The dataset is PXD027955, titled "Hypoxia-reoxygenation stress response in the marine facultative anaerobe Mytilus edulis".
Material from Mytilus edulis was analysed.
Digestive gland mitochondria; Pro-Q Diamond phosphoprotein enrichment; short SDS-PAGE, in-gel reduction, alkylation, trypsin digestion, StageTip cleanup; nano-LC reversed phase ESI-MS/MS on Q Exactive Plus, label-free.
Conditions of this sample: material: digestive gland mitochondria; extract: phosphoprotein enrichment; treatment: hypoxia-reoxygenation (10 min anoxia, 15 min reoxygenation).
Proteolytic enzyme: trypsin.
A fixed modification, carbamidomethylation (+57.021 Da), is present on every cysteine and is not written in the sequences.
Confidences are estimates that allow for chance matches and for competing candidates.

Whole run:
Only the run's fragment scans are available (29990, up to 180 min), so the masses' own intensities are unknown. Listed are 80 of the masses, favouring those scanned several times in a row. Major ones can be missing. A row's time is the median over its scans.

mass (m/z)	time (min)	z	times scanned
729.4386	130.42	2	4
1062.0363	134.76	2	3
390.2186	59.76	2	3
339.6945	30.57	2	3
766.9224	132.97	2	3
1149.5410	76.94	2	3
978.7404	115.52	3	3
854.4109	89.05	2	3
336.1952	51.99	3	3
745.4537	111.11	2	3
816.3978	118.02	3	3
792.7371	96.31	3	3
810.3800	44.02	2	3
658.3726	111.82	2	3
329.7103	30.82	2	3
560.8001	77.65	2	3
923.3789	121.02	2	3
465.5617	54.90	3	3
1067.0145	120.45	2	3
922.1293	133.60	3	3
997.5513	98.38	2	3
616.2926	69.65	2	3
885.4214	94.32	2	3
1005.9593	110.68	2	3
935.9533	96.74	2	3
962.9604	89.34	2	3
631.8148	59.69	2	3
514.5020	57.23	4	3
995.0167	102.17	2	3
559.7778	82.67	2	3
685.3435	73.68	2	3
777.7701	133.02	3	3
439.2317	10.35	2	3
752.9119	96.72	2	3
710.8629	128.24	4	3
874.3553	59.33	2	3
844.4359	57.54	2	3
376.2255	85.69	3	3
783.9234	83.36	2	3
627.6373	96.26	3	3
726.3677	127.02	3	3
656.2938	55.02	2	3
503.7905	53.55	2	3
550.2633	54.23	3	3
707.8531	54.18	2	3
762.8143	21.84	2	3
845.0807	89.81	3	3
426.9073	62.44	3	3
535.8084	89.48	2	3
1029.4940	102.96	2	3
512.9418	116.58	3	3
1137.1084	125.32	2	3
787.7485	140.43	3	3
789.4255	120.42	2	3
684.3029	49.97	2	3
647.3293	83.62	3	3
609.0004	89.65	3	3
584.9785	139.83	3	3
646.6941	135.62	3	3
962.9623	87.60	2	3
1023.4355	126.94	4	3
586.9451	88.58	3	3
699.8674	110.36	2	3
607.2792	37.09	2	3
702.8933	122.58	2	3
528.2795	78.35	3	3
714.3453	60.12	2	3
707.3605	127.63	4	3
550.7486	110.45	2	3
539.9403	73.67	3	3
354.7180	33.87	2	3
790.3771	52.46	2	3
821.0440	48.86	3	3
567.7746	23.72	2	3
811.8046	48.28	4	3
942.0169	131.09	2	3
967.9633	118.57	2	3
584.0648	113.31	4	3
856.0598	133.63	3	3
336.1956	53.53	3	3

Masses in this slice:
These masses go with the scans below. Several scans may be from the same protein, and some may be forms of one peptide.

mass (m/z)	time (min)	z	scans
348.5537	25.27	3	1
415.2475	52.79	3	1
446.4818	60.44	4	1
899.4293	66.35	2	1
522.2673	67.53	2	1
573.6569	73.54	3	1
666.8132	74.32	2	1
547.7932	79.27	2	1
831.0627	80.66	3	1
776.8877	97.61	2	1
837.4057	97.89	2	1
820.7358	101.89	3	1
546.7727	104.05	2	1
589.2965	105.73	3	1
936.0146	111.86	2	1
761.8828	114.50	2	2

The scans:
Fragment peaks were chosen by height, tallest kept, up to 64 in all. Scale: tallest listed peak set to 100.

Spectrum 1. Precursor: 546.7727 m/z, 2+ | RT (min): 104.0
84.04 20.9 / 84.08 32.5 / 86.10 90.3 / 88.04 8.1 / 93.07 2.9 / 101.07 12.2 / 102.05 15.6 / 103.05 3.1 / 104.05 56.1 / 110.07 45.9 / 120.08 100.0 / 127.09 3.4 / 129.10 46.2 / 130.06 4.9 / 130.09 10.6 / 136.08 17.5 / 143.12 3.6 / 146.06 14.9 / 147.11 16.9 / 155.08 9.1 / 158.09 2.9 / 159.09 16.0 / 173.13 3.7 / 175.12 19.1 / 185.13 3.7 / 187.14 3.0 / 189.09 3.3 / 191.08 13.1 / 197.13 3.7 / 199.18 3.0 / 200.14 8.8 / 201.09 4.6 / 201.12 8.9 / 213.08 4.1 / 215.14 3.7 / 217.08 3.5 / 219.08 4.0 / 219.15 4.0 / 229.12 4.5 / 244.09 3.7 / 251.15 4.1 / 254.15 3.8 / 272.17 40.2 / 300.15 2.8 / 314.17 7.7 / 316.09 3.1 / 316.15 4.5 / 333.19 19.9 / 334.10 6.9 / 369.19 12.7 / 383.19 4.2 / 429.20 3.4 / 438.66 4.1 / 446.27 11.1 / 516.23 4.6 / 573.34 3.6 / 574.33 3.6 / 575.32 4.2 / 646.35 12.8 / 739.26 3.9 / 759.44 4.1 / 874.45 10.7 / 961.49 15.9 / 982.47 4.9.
Fragment annotation: {"147.11": "y1+ +K", "333.19": "y2+ +W", "446.27": "y3+ +L", "575.32": "y4+ +E", "646.35": "y5+ +A", "759.44": "y6+ +L", "874.45": "y7+ +D", "961.49": "y8+ +S", "219.08": "b2+ +MS", "334.10": "b3+ +D", "129.10": "y1-H2O+", "130.09": "y1-NH3+", "316.09": "b3-H2O+", "191.08": "a2+", "300.15": "int DLA", "314.17": "int LAE", "316.15": "int SDL", "84.04": "immonium E-H2O", "84.08": "immonium K-NH3", "86.10": "immonium L/I", "88.04": "immonium D", "102.05": "immonium E", "104.05": "immonium M", "159.09": "immonium W"}
Best hit: MSDLAELWK
Match confidence: high, 99%

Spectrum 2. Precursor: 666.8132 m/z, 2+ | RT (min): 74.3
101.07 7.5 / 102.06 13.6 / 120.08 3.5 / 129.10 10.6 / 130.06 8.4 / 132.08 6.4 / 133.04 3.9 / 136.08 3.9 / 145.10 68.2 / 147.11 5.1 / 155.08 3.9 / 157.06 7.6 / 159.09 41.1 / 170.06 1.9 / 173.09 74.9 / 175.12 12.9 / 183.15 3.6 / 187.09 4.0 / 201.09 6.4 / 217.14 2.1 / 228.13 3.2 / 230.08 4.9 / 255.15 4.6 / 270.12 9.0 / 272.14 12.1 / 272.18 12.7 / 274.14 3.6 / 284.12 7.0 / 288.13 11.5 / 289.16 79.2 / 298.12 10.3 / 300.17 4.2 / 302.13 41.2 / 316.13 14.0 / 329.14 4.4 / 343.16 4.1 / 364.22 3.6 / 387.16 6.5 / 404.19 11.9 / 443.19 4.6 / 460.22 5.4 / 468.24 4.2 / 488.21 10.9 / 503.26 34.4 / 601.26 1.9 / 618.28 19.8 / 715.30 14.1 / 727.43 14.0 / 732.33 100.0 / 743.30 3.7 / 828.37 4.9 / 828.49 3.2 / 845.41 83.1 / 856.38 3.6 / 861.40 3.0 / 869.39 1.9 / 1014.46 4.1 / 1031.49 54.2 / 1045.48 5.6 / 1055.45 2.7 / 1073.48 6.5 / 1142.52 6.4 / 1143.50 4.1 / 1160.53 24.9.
Fragment annotation: {"175.12": "y1+ +R", "289.16": "y2+ +N", "404.19": "y3+ +D", "503.26": "y4+ +V", "618.28": "y5+ +D", "732.33": "y6+ +N", "845.41": "y7+ +I", "1031.49": "y8+ +W", "1160.53": "y9+ +E", "173.09": "b2+ +TA", "302.13": "b3+ +E", "488.21": "b4+ +W", "272.14": "y2-NH3+", "387.16": "y3-NH3+", "715.30": "y6-NH3+", "1014.46": "y8-NH3+", "1142.52": "y9-H2O+", "1143.50": "y9-NH3+", "155.08": "b2-H2O+", "284.12": "b3-H2O+", "145.10": "a2+", "274.14": "a3+", "460.22": "a4+", "201.09": "int AE", "228.13": "int IN", "230.08": "int ND", "272.18": "int WI-CO", "288.13": "int EW-CO", "298.12": "int EW-H2O", "300.17": "int WI", "316.13": "int EW", "329.14": "int NDV", "343.16": "int IND", "102.06": "immonium E", "159.09": "immonium W"}
Best hit: TAEWINDVDNR
Match confidence: high, 99%

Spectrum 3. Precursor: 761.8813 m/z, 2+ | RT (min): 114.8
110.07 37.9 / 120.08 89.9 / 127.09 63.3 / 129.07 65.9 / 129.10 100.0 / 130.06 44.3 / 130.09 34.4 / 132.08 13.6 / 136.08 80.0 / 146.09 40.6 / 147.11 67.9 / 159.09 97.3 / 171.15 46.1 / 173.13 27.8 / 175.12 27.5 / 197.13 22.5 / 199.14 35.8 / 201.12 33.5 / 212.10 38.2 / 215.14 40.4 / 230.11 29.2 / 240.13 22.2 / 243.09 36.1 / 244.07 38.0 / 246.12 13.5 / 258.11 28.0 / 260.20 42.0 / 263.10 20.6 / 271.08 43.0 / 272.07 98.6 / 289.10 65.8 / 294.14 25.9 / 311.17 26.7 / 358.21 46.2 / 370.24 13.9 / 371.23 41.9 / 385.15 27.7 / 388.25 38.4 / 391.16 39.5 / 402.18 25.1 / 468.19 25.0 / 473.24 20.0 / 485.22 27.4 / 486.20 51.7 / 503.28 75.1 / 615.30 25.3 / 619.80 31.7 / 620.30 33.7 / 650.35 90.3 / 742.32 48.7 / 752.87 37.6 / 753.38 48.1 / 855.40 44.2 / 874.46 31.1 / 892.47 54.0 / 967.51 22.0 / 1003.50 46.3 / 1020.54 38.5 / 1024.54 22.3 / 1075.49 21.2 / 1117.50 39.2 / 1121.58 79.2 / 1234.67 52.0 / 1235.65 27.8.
Fragment annotation: {"147.11": "y1+ +K", "260.20": "y2+ +L", "388.25": "y3+ +Q", "503.28": "y4+ +D", "650.35": "y5+ +F", "892.47": "y7+ +EL", "1020.54": "y8+ +Q", "1121.58": "y9+ +T", "1234.67": "y10+ +L", "289.10": "b2+ +QC", "402.18": "b3+ +L", "129.10": "y1-H2O+", "130.09": "y1-NH3+", "370.24": "y3-H2O+", "371.23": "y3-NH3+", "874.46": "y7-H2O+", "1003.50": "y8-NH3+", "271.08": "b2-H2O+", "272.07": "b2-NH3+", "385.15": "b3-NH3+", "485.22": "b4-H2O+", "486.20": "b4-NH3+", "742.32": "b6-H2O+", "855.40": "b7-H2O+", "1117.50": "b9-H2O+", "752.87": "precursor-H2O++", "753.38": "precursor-NH3++", "197.13": "int LT-H2O", "212.10": "int TQ-H2O", "215.14": "int LT", "230.11": "int TQ", "258.11": "int QE", "263.10": "int FD", "391.16": "int FDQ", "120.08": "immonium F"}
Best hit: QCLTQELFDQLK
Match confidence: high, 99%

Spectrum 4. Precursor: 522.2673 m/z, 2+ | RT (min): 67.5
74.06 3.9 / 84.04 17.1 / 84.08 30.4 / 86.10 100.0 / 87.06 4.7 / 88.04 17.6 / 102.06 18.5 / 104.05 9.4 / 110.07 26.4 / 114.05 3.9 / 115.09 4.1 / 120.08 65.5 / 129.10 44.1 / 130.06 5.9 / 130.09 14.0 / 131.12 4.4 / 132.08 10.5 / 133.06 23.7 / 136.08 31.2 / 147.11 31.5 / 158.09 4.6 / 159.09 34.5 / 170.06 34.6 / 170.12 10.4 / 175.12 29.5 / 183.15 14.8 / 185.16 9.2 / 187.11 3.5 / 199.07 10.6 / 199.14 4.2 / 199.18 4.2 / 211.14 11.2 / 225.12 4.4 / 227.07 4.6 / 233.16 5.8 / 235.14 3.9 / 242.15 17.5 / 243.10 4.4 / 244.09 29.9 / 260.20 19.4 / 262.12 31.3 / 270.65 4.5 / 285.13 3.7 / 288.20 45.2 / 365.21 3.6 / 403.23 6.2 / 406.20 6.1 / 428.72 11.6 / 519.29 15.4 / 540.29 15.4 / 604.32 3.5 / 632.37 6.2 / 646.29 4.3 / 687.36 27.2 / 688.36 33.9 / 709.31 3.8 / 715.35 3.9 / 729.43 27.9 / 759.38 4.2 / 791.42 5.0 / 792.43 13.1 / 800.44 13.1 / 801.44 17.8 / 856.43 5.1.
Fragment annotation: {"175.12": "y1+ +R", "288.20": "y2+ +L", "403.23": "y3+ +D", "540.29": "y4+ +H", "270.65": "y4++", "687.36": "y5+ +F", "800.44": "y6+ +L", "244.09": "b2+ +DQ", "158.09": "y1-NH3+", "227.07": "b2-NH3+", "88.04": "a1+", "84.04": "immonium Q-NH3", "86.10": "immonium L/I", "110.07": "immonium H", "120.08": "immonium F"}
Best hit: DQLFHDLR
Match confidence: high, 99%

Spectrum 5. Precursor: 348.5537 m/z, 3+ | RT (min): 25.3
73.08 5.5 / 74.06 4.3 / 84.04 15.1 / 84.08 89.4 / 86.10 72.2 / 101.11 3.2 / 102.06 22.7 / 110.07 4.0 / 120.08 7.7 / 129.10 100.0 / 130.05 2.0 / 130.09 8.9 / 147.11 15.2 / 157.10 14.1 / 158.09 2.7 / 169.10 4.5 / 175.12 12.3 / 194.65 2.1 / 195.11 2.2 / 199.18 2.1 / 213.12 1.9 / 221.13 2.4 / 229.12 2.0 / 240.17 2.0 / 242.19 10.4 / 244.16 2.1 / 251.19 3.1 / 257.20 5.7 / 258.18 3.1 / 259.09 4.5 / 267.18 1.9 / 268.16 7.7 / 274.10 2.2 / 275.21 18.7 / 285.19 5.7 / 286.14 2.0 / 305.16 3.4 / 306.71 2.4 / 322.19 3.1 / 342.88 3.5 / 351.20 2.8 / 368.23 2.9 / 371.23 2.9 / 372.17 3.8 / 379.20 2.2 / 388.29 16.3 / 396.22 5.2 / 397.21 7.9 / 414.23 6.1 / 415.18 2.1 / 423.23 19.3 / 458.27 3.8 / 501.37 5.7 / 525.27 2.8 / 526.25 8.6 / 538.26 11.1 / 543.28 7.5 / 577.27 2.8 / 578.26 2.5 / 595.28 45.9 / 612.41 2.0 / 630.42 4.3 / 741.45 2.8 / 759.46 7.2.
Fragment annotation: {"147.11": "y1+ +K", "74.06": "y1++", "275.21": "y2+ +K", "388.29": "y3+ +I", "194.65": "y3++", "501.37": "y4+ +I", "251.19": "y4++", "630.42": "y5+ +E", "759.46": "y6+ +E", "458.27": "y8++ +GV", "285.19": "b3+ +KGV", "414.23": "b4+ +E", "543.28": "b5+ +E", "129.10": "y1-H2O+", "130.09": "y1-NH3+", "258.18": "y2-NH3+", "612.41": "y5-H2O+", "306.71": "y5-H2O++", "741.45": "y6-H2O+", "371.23": "y6-H2O++", "169.10": "b2-NH3+", "267.18": "b3-H2O+", "268.16": "b3-NH3+", "396.22": "b4-H2O+", "397.21": "b4-NH3+", "525.27": "b5-H2O+", "526.25": "b5-NH3+", "101.11": "a1+", "257.20": "a3+", "342.88": "precursor-NH3+++", "286.14": "int GVE", "372.17": "int EEI", "415.18": "int GVEE", "84.04": "immonium E-H2O", "84.08": "immonium K-NH3", "86.10": "immonium L/I", "102.06": "immonium E"}
Best hit: KGVEEIIKK
Match confidence: high, 99%

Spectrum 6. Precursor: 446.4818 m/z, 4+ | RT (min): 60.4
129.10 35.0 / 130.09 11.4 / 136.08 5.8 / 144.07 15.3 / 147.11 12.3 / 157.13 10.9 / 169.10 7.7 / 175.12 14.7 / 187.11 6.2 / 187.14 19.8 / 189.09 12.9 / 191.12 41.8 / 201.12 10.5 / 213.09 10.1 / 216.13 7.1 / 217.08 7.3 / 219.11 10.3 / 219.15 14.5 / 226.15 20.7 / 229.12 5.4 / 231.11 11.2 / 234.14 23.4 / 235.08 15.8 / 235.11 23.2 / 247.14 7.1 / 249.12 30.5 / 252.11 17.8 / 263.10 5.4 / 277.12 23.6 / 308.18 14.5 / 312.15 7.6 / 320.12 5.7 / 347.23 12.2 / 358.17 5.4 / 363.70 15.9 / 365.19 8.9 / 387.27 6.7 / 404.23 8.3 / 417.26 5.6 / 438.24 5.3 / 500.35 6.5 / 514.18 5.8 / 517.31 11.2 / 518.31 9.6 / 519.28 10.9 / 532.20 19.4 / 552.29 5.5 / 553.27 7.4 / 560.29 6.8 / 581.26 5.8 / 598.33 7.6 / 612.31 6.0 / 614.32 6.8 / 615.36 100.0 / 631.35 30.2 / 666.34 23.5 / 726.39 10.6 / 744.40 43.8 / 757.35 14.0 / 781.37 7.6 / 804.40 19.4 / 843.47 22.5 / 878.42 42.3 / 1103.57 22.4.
Fragment annotation: {"147.11": "y1+ +K", "234.14": "y2+ +S", "347.23": "y3+ +I", "519.28": "y5+ +GD", "666.34": "y6+ +F", "781.37": "y7+ +D", "878.42": "y8+ +P", "1103.57": "y10+ +PK", "552.29": "y10++", "129.10": "y1-H2O+", "130.09": "y1-NH3+", "216.13": "y2-H2O+", "612.31": "y11-NH3++", "187.11": "a2+"}
Best hit: VDTINHPKPDFGDISK
Match confidence: high, 99%
Probably co-isolated: AFEFVEPTNKR [z=3] - y1+ 175.12, b2+ 219.11, y3+ 417.26, y4+ 518.31, y5+ 615.36, y6+ 744.40, y7+ 843.47

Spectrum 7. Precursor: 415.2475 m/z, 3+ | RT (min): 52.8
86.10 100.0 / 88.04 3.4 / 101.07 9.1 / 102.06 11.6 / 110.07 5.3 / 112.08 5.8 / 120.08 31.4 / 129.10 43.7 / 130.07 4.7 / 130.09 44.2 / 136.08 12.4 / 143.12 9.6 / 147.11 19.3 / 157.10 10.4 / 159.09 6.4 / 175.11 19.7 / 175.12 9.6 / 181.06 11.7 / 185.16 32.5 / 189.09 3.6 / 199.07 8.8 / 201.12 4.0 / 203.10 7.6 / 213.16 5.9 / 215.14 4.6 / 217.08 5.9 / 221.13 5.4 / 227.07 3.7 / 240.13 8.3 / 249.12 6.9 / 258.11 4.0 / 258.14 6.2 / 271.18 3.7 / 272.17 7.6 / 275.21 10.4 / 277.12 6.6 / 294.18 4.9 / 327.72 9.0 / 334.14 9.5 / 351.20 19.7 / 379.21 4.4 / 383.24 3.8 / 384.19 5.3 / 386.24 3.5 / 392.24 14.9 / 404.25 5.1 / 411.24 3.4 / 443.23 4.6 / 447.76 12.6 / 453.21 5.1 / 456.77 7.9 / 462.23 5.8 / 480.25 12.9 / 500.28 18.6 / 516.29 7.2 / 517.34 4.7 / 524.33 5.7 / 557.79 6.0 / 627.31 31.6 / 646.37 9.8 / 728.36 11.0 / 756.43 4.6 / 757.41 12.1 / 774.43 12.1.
Fragment annotation: {"147.11": "y1+ +K", "275.21": "y2+ +K", "404.25": "y3+ +E", "517.34": "y4+ +L", "646.37": "y5+ +E", "774.43": "y6+ +Q", "516.29": "y9++ +SGI", "213.16": "b2+ +LV", "129.10": "y1-H2O+", "130.09": "y1-NH3+", "386.24": "y3-H2O+", "756.43": "y6-H2O+", "757.41": "y6-NH3+", "379.21": "y6-NH3++", "185.16": "a2+", "240.13": "int SGI-H2O", "258.14": "int SGI", "86.10": "immonium L/I", "101.07": "immonium Q", "102.06": "immonium E"}
Best hit: LVSGIQELEKK
Match confidence: high, 99%

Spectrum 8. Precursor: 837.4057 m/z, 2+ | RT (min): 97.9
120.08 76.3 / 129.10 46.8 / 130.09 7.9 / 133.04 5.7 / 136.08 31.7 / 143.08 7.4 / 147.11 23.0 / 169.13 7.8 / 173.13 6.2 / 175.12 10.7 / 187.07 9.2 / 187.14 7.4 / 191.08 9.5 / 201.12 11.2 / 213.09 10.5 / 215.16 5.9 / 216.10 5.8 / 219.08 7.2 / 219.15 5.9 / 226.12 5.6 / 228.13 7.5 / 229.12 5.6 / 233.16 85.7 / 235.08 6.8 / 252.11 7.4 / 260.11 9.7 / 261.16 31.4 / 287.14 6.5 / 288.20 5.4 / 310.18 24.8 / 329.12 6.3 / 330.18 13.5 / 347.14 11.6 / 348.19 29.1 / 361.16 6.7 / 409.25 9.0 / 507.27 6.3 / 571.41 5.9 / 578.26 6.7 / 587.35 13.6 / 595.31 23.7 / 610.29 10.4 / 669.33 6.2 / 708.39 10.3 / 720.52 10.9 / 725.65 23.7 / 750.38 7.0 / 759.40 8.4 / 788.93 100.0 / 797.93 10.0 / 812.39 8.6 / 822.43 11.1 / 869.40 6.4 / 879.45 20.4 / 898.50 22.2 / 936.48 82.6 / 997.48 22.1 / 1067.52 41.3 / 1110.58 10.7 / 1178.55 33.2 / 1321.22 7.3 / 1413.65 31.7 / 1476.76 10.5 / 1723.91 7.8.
Fragment annotation: {"147.11": "y1+ +K", "310.18": "y2+ +Y", "409.25": "y3+ +V", "595.31": "y5+ +GE", "708.39": "y6+ +L", "822.43": "y7+ +N", "879.45": "y8+ +G", "936.48": "y9+ +G", "1067.52": "y10+ +M", "1413.65": "y13+ +SMQ", "261.16": "b2+ +FI", "348.19": "b3+ +S", "129.10": "y1-H2O+", "130.09": "y1-NH3+", "1178.55": "y11-NH3+", "330.18": "b3-H2O+", "233.16": "a2+", "173.13": "int IS-CO", "187.07": "int GE", "191.08": "int SM-CO", "201.12": "int IS", "219.08": "int SM", "228.13": "int NL", "229.12": "int EV", "260.11": "int MQ", "347.14": "int SMQ", "120.08": "immonium F", "136.08": "immonium Y"}
Best hit: FISMQMGGNLGEVYK
Match confidence: high, 99%

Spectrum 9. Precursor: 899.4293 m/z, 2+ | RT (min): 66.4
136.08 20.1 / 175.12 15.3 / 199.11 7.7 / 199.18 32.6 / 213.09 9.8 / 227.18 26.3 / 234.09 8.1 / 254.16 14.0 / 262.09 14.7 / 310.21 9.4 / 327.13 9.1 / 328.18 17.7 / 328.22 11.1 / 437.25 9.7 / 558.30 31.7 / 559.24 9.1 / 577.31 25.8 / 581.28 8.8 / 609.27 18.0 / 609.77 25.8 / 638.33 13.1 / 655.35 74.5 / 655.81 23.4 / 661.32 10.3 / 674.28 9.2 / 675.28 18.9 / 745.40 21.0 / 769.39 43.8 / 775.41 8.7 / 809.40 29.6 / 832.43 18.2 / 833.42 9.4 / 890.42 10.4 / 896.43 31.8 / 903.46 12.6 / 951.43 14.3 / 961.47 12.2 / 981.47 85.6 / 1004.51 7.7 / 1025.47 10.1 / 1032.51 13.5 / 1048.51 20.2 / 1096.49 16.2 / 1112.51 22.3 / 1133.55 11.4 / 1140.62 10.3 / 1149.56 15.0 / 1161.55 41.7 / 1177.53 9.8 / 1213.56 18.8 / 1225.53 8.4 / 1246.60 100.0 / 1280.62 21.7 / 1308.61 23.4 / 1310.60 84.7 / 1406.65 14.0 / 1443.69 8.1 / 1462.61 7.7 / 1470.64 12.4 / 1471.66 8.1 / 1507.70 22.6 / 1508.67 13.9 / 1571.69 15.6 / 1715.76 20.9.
Fragment annotation: {"175.12": "y1+ +R", "437.25": "y3+ +YV", "809.40": "y6+ +PQM[Oxidation]", "896.43": "y7+ +S", "1025.47": "y8+ +E", "1112.51": "y9+ +S", "1213.56": "y10+ +T", "1310.60": "y11+ +P", "655.81": "y11++", "1470.64": "y12+ +C", "1571.69": "y13+ +T", "227.18": "b2+ +II", "328.22": "b3+ +T", "745.40": "y6-CH4SO+", "832.43": "y7-CH4SO+", "961.47": "y8-CH4SO+", "1048.51": "y9-CH4SO+", "1246.60": "y11-CH4SO+", "310.21": "b3-H2O+", "199.18": "a2+", "890.42": "precursor-H2O++", "136.08": "immonium Y"}
Best hit: IITCPTSESPQM[Oxidation]YVR
Match confidence: high, 99%

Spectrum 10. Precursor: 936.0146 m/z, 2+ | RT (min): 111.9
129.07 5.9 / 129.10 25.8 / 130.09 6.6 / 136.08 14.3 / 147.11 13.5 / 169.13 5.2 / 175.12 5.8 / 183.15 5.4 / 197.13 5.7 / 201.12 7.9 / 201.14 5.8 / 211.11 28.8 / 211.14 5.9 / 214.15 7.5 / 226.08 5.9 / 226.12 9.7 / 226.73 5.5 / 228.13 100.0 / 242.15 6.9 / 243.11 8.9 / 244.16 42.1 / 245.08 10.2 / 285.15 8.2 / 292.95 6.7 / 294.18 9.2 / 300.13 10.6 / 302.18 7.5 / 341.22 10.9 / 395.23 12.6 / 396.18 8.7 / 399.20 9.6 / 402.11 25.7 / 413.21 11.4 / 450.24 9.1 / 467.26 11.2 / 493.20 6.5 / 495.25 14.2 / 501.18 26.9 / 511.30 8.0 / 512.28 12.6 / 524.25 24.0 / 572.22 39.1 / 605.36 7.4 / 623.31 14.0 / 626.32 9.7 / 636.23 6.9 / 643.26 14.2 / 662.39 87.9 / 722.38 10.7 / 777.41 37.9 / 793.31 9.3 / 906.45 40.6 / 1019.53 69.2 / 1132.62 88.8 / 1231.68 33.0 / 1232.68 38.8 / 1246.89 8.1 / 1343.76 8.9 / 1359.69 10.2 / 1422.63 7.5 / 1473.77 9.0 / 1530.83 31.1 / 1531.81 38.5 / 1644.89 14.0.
Fragment annotation: {"147.11": "y1+ +K", "294.18": "y2+ +F", "395.23": "y3+ +T", "605.36": "y5+ +PL", "662.39": "y6+ +G", "777.41": "y7+ +D", "906.45": "y8+ +E", "1019.53": "y9+ +I", "1132.62": "y10+ +I", "1231.68": "y11+ +V", "1473.77": "y13+ +NQ", "1530.83": "y14+ +G", "228.13": "b2+ +VQ", "341.22": "b3+ +I", "512.28": "b5+ +GN", "129.10": "y1-H2O+", "130.09": "y1-NH3+", "211.11": "b2-NH3+", "495.25": "b5-NH3+", "623.31": "b6-NH3+", "722.38": "b7-NH3+", "183.15": "int PL-CO", "211.14": "int PL", "214.15": "int QI-CO", "242.15": "int QI", "243.11": "int NQ", "245.08": "int ED", "285.15": "int IGN", "300.13": "int GNQ", "399.20": "int GNQV", "413.21": "int QIGN", "1232.68": "y11+ iso1"}
Best hit: VQIGNQVIIEDGPLTFK
Match confidence: high, 99%

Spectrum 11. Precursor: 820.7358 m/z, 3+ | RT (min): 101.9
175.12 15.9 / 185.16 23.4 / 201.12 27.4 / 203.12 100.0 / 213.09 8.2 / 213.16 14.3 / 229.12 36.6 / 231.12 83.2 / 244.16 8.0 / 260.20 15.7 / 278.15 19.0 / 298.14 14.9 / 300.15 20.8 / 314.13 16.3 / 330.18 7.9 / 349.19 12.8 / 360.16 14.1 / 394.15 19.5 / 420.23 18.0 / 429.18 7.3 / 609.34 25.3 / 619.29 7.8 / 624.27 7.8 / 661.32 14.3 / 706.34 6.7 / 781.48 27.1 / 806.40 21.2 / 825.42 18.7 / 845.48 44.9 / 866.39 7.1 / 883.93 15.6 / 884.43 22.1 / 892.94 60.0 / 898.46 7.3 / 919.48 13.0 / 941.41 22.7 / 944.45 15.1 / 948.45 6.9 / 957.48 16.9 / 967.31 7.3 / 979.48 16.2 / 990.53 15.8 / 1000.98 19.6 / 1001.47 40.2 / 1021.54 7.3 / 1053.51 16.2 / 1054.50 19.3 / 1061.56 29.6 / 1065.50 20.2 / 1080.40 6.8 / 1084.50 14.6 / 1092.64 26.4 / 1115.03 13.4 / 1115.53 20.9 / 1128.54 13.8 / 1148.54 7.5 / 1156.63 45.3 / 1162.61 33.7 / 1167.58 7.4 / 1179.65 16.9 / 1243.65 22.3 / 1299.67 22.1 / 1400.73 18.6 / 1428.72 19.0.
Fragment annotation: {"278.15": "y2+ +MK", "349.19": "y3+ +A", "420.23": "y4+ +A", "806.40": "y8+", "919.48": "y9+ +L", "990.53": "y10+ +A", "1061.56": "y11+ +A", "1162.61": "y12+ +T", "1299.67": "y13+ +H", "1400.73": "y14+ +T", "892.94": "y18++", "957.48": "y19++ +E", "1000.98": "y20++ +S", "1065.50": "y21++ +E", "1115.03": "y22++ +V", "231.12": "b2+ +VM", "330.18": "b3+ +V", "883.93": "y18-H2O++", "884.43": "y18-NH3++", "948.45": "y19-H2O++", "203.12": "a2+", "201.12": "int LS", "229.12": "int VE", "300.15": "int AVE", "314.13": "int SEP", "360.16": "int MVE", "1001.47": "y20++ iso1", "1115.53": "y22++ iso1"}
Best hit: VMVESEPTDATHTAALSAVEAAMK selected as M+1
Match confidence: high, 99%

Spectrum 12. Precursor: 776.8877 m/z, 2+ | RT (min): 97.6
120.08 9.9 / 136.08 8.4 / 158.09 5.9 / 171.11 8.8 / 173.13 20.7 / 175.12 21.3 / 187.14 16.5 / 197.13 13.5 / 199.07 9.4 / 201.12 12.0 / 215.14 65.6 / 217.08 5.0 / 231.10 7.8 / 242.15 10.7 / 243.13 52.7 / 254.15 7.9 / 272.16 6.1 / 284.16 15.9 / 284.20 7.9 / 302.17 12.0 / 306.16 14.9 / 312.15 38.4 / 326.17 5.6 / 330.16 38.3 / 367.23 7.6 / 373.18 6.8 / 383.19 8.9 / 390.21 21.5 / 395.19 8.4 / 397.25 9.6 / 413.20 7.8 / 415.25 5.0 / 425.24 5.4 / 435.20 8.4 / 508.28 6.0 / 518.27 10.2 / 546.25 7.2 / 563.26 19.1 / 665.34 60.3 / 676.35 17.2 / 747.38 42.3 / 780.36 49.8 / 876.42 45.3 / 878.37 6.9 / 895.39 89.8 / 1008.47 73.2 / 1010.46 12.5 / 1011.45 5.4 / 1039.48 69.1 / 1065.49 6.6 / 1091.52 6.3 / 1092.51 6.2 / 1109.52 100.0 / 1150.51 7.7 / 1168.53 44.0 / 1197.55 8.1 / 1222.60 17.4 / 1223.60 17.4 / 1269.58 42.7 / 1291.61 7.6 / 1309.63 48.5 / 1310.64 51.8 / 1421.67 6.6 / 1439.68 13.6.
Fragment annotation: {"175.12": "y1+ +R", "306.16": "y2+ +M", "435.20": "y3+ +E", "563.26": "y4+ +Q", "676.35": "y5+ +I", "747.38": "y6+ +A", "876.42": "y7+ +E", "1039.48": "y8+ +Y", "1168.53": "y9+ +E", "1269.58": "y10+ +T", "1439.68": "y12+ +GL", "171.11": "b2+ +LG", "284.20": "b3+ +L", "158.09": "y1-NH3+", "1150.51": "y9-H2O+", "1421.67": "y12-H2O+", "367.23": "b4-H2O+", "254.15": "int GLT-H2O", "272.16": "int GLT", "136.08": "immonium Y"}
Best hit: LGLTEYEAIQEMR
Match confidence: high, 99%

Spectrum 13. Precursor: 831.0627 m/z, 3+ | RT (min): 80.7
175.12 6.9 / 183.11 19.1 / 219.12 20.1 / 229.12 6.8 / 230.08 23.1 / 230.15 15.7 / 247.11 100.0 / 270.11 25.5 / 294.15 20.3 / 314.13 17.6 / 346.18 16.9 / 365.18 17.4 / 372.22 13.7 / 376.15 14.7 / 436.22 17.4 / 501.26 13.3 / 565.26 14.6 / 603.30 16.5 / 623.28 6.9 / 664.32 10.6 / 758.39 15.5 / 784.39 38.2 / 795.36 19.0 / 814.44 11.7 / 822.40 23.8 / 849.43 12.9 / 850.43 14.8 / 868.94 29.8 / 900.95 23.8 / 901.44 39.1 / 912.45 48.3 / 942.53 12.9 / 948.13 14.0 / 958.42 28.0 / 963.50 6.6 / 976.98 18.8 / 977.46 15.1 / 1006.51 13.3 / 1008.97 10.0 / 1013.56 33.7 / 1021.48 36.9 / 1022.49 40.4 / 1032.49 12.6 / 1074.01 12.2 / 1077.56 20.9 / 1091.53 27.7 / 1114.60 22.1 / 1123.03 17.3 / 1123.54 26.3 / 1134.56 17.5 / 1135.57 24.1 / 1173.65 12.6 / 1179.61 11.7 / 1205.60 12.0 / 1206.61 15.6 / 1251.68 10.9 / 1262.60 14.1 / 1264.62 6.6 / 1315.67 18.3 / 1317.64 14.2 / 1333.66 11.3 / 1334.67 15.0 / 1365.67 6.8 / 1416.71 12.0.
Fragment annotation: {"294.15": "y2+ +M[Oxidation]K", "365.18": "y3+ +A", "436.22": "y4+ +A", "565.26": "y5+ +E", "822.40": "y8+ +SAV", "1006.51": "y10+ +AL", "1077.56": "y11+ +A", "1315.67": "y13+ +HT", "1416.71": "y14+ +T", "900.95": "y18++", "1008.97": "y20++ +SE", "1123.03": "y22++ +VE", "247.11": "b2+ +VM[Oxidation]", "346.18": "b3+ +V", "230.15": "y2-CH4SO+", "372.22": "y4-CH4SO+", "501.26": "y5-CH4SO+", "1013.56": "y11-CH4SO+", "1114.60": "y12-CH4SO+", "868.94": "y18-CH4SO++", "976.98": "y20-CH4SO++", "183.11": "b2-CH4SO+", "219.12": "a2+", "314.13": "int SEP", "376.15": "int M[Oxidation]VE", "623.28": "int PTDATH", "901.44": "y18++ iso1", "1123.54": "y22++ iso1"}
Best hit: VM[Oxidation]VESEPTDATHTAALSAVEAAM[Oxidation]K
Match confidence: high, 99%

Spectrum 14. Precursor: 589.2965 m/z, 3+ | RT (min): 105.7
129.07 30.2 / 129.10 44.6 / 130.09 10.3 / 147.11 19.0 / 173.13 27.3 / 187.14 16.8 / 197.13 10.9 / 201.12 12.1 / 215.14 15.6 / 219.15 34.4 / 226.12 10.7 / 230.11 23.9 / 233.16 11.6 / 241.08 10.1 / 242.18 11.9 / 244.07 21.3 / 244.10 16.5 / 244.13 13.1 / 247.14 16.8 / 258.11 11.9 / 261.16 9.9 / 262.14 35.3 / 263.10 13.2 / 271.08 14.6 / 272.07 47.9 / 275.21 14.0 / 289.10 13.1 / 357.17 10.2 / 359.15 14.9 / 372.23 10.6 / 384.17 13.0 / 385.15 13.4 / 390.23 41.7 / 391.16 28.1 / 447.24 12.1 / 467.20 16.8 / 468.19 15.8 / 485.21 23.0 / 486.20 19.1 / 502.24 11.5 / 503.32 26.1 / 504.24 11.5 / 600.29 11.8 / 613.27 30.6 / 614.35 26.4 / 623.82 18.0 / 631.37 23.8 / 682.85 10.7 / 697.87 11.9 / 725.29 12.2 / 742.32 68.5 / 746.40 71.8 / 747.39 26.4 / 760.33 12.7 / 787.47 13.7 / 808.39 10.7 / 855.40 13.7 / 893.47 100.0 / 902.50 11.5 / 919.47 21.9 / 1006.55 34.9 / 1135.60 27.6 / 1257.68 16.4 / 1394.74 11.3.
Relative to scan 3, the neutral mass is about 243.12 Da heavier. Recurring here: scan 3's b2+ and y1+. Shifted by that mass: that scan's y2+ to 503.32 (y4+ here), y3+ to 631.37 (y5+ here), y4+ to 746.40 (y6+ here), y5+ to 893.47 (y7+ here), y7+ to 1135.60 (y9+ here).
Fragment annotation: {"147.11": "y1+ +K", "262.14": "y2+ +D", "390.23": "y3+ +K", "503.32": "y4+ +L", "631.37": "y5+ +Q", "746.40": "y6+ +D", "893.47": "y7+ +F", "447.24": "y7++", "1006.55": "y8+ +L", "1135.60": "y9+ +E", "682.85": "y11++ +TQ", "289.10": "b2+ +QC", "760.33": "b6+", "129.10": "y1-H2O+", "130.09": "y1-NH3+", "244.13": "y2-H2O+", "372.23": "y3-H2O+", "614.35": "y5-NH3+", "623.82": "y10-NH3++", "271.08": "b2-H2O+", "272.07": "b2-NH3+", "384.17": "b3-H2O+", "385.15": "b3-NH3+", "485.21": "b4-H2O+", "486.20": "b4-NH3+", "613.27": "b5-H2O+", "742.32": "b6-H2O+", "855.40": "b7-H2O+", "187.14": "int LT-CO", "197.13": "int LT-H2O", "215.14": "int LT", "230.11": "int TQ", "233.16": "int LF-CO", "242.18": "int LK", "258.11": "int QE", "261.16": "int LF", "263.10": "int FD", "359.15": "int TQE", "391.16": "int FDQ"}
Best hit: QCLTQELFDQLKDK
Match confidence: high, 99%

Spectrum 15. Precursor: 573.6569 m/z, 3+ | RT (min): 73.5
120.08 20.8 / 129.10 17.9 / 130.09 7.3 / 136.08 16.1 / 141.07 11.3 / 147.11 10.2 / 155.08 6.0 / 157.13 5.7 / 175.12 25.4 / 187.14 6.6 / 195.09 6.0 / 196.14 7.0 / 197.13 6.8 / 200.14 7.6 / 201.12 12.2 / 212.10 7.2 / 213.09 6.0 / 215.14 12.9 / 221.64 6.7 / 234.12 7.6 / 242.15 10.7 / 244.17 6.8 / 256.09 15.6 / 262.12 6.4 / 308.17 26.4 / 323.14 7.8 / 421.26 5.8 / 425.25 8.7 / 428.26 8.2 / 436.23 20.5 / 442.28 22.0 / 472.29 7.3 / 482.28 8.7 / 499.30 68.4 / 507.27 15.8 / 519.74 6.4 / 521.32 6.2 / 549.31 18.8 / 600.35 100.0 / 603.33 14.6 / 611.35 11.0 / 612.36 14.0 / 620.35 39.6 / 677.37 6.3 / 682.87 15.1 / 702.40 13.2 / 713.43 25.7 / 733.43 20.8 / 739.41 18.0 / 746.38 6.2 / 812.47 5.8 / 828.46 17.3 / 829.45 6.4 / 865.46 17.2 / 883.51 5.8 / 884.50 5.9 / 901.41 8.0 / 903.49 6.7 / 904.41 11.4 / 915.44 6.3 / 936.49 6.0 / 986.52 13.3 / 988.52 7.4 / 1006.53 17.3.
Fragment annotation: {"175.12": "y1+ +R", "442.28": "y4+ +PGI", "221.64": "y4++", "499.30": "y5+ +G", "600.35": "y6+ +T", "713.43": "y7+ +I", "828.46": "y8+ +D", "986.52": "y10+ +GT", "308.17": "b3+ +IGH", "436.23": "b4+ +Q", "549.31": "b5+ +I", "620.35": "b6+ +A", "733.43": "b7+ +I", "1006.53": "b10+ +GTD", "425.25": "y4-NH3+", "603.33": "b6-NH3+", "988.52": "b10-H2O+", "521.32": "a5+", "155.08": "int GP", "187.14": "int IT-CO", "195.09": "int GH", "197.13": "int IT-H2O", "212.10": "int GPG", "215.14": "int IT", "242.15": "int QI", "323.14": "int GHQ"}
Best hit: IGHQIAIGTDITGPGIR
Match confidence: high, 99%

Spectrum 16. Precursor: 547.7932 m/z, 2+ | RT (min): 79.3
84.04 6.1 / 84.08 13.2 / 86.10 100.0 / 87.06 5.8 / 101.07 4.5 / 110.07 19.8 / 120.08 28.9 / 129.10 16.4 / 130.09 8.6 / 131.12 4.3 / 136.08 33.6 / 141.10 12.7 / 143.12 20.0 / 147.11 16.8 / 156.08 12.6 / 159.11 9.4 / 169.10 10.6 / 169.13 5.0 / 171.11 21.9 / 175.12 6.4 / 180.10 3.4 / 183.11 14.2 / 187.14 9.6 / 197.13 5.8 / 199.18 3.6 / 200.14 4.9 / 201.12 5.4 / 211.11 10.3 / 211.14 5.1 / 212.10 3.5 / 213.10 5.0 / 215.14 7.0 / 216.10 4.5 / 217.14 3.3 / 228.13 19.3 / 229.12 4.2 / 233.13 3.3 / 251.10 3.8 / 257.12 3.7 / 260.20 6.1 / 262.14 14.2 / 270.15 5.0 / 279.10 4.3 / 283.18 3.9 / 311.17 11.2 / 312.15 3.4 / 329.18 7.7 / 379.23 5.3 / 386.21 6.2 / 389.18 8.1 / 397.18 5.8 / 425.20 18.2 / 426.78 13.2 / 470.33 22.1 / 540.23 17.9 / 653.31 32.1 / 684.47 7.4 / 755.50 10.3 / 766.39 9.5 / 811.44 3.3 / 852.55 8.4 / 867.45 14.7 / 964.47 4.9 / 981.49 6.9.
Fragment annotation: {"147.11": "y1+ +K", "262.14": "y2+ +D", "425.20": "y3+ +Y", "540.23": "y4+ +D", "653.31": "y5+ +L", "766.39": "y6+ +I", "867.45": "y7+ +T", "981.49": "y8+ +N", "228.13": "b2+ +LN", "329.18": "b3+ +T", "129.10": "y1-H2O+", "130.09": "y1-NH3+", "964.47": "y8-NH3+", "211.11": "b2-NH3+", "311.17": "b3-H2O+", "312.15": "b3-NH3+", "200.14": "a2+", "187.14": "int TI-CO", "197.13": "int TI-H2O", "201.12": "int LD-CO", "215.14": "int TI", "216.10": "int NT", "229.12": "int LD", "251.10": "int DY-CO", "279.10": "int DY", "84.08": "immonium K-NH3", "86.10": "immonium L/I", "87.06": "immonium N", "136.08": "immonium Y"}
Best hit: LNTILDYDK
Match confidence: fairly high, 90%

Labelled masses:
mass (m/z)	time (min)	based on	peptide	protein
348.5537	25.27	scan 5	KGVEEIIKK	E2.7.3.3 (A0A8S3R8F7)
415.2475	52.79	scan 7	LVSGIQELEKK	E2.7.3.3 (A0A8S3R8F7)
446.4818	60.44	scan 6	VDTINHPKPDFGDISK	E2.7.3.3 (A0A8S3R8F7)
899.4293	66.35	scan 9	IITCPTSESPQM[Oxidation]YVR	Pyruvate kinase (A0A8S3VRA1)
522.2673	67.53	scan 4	DQLFHDLR	Pyruvate kinase (A0A8S3VRA1)
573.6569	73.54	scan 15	IGHQIAIGTDITGPGIR	Pyruvate kinase (A0A8S3VRA1)
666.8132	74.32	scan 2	TAEWINDVDNR	Pyruvate kinase (A0A8S3VRA1)
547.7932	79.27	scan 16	LNTILDYDK	ABC-type glutathione-S-conjugate transporter (A0A8S3UR05)
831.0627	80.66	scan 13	VM[Oxidation]VESEPTDATHTAALSAVEAAM[Oxidation]K	Pyruvate kinase (A0A8S3VRA1)
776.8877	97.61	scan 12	LGLTEYEAIQEMR	E2.7.3.3 (A0A8S3R8F7)
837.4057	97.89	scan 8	FISMQMGGNLGEVYK	E2.7.3.3 (A0A8S3R8F7)
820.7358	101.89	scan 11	VMVESEPTDATHTAALSAVEAAMK selected as M+1	Pyruvate kinase (A0A8S3VRA1)
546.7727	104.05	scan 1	MSDLAELWK	E2.7.3.3 (A0A8S3R8F7)
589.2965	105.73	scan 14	QCLTQELFDQLKDK	E2.7.3.3 (A0A8S3R8F7)
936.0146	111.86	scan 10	VQIGNQVIIEDGPLTFK	Pyruvate kinase (A0A8S3VRA1)
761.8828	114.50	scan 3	QCLTQELFDQLK	E2.7.3.3 (A0A8S3R8F7)

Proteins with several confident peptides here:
- Scans 1, 3, 5, 6, 7, 8, 12 and 14: 8 peptides of E2.7.3.3 (MEDL_17600, A0A8S3R8F7). These scans cover residues 1-9, 26-39, 89-104, 227-241, 243-253 and 327-348 of its 352 residues.
- Scans 2, 4, 9, 10, 11, 13 and 15: 6 peptides of Pyruvate kinase (MEDL_68275, A0A8S3VRA1). These scans cover residues 87-103, 153-169, 377-408, 465-475 and 513-527 of its 548 residues.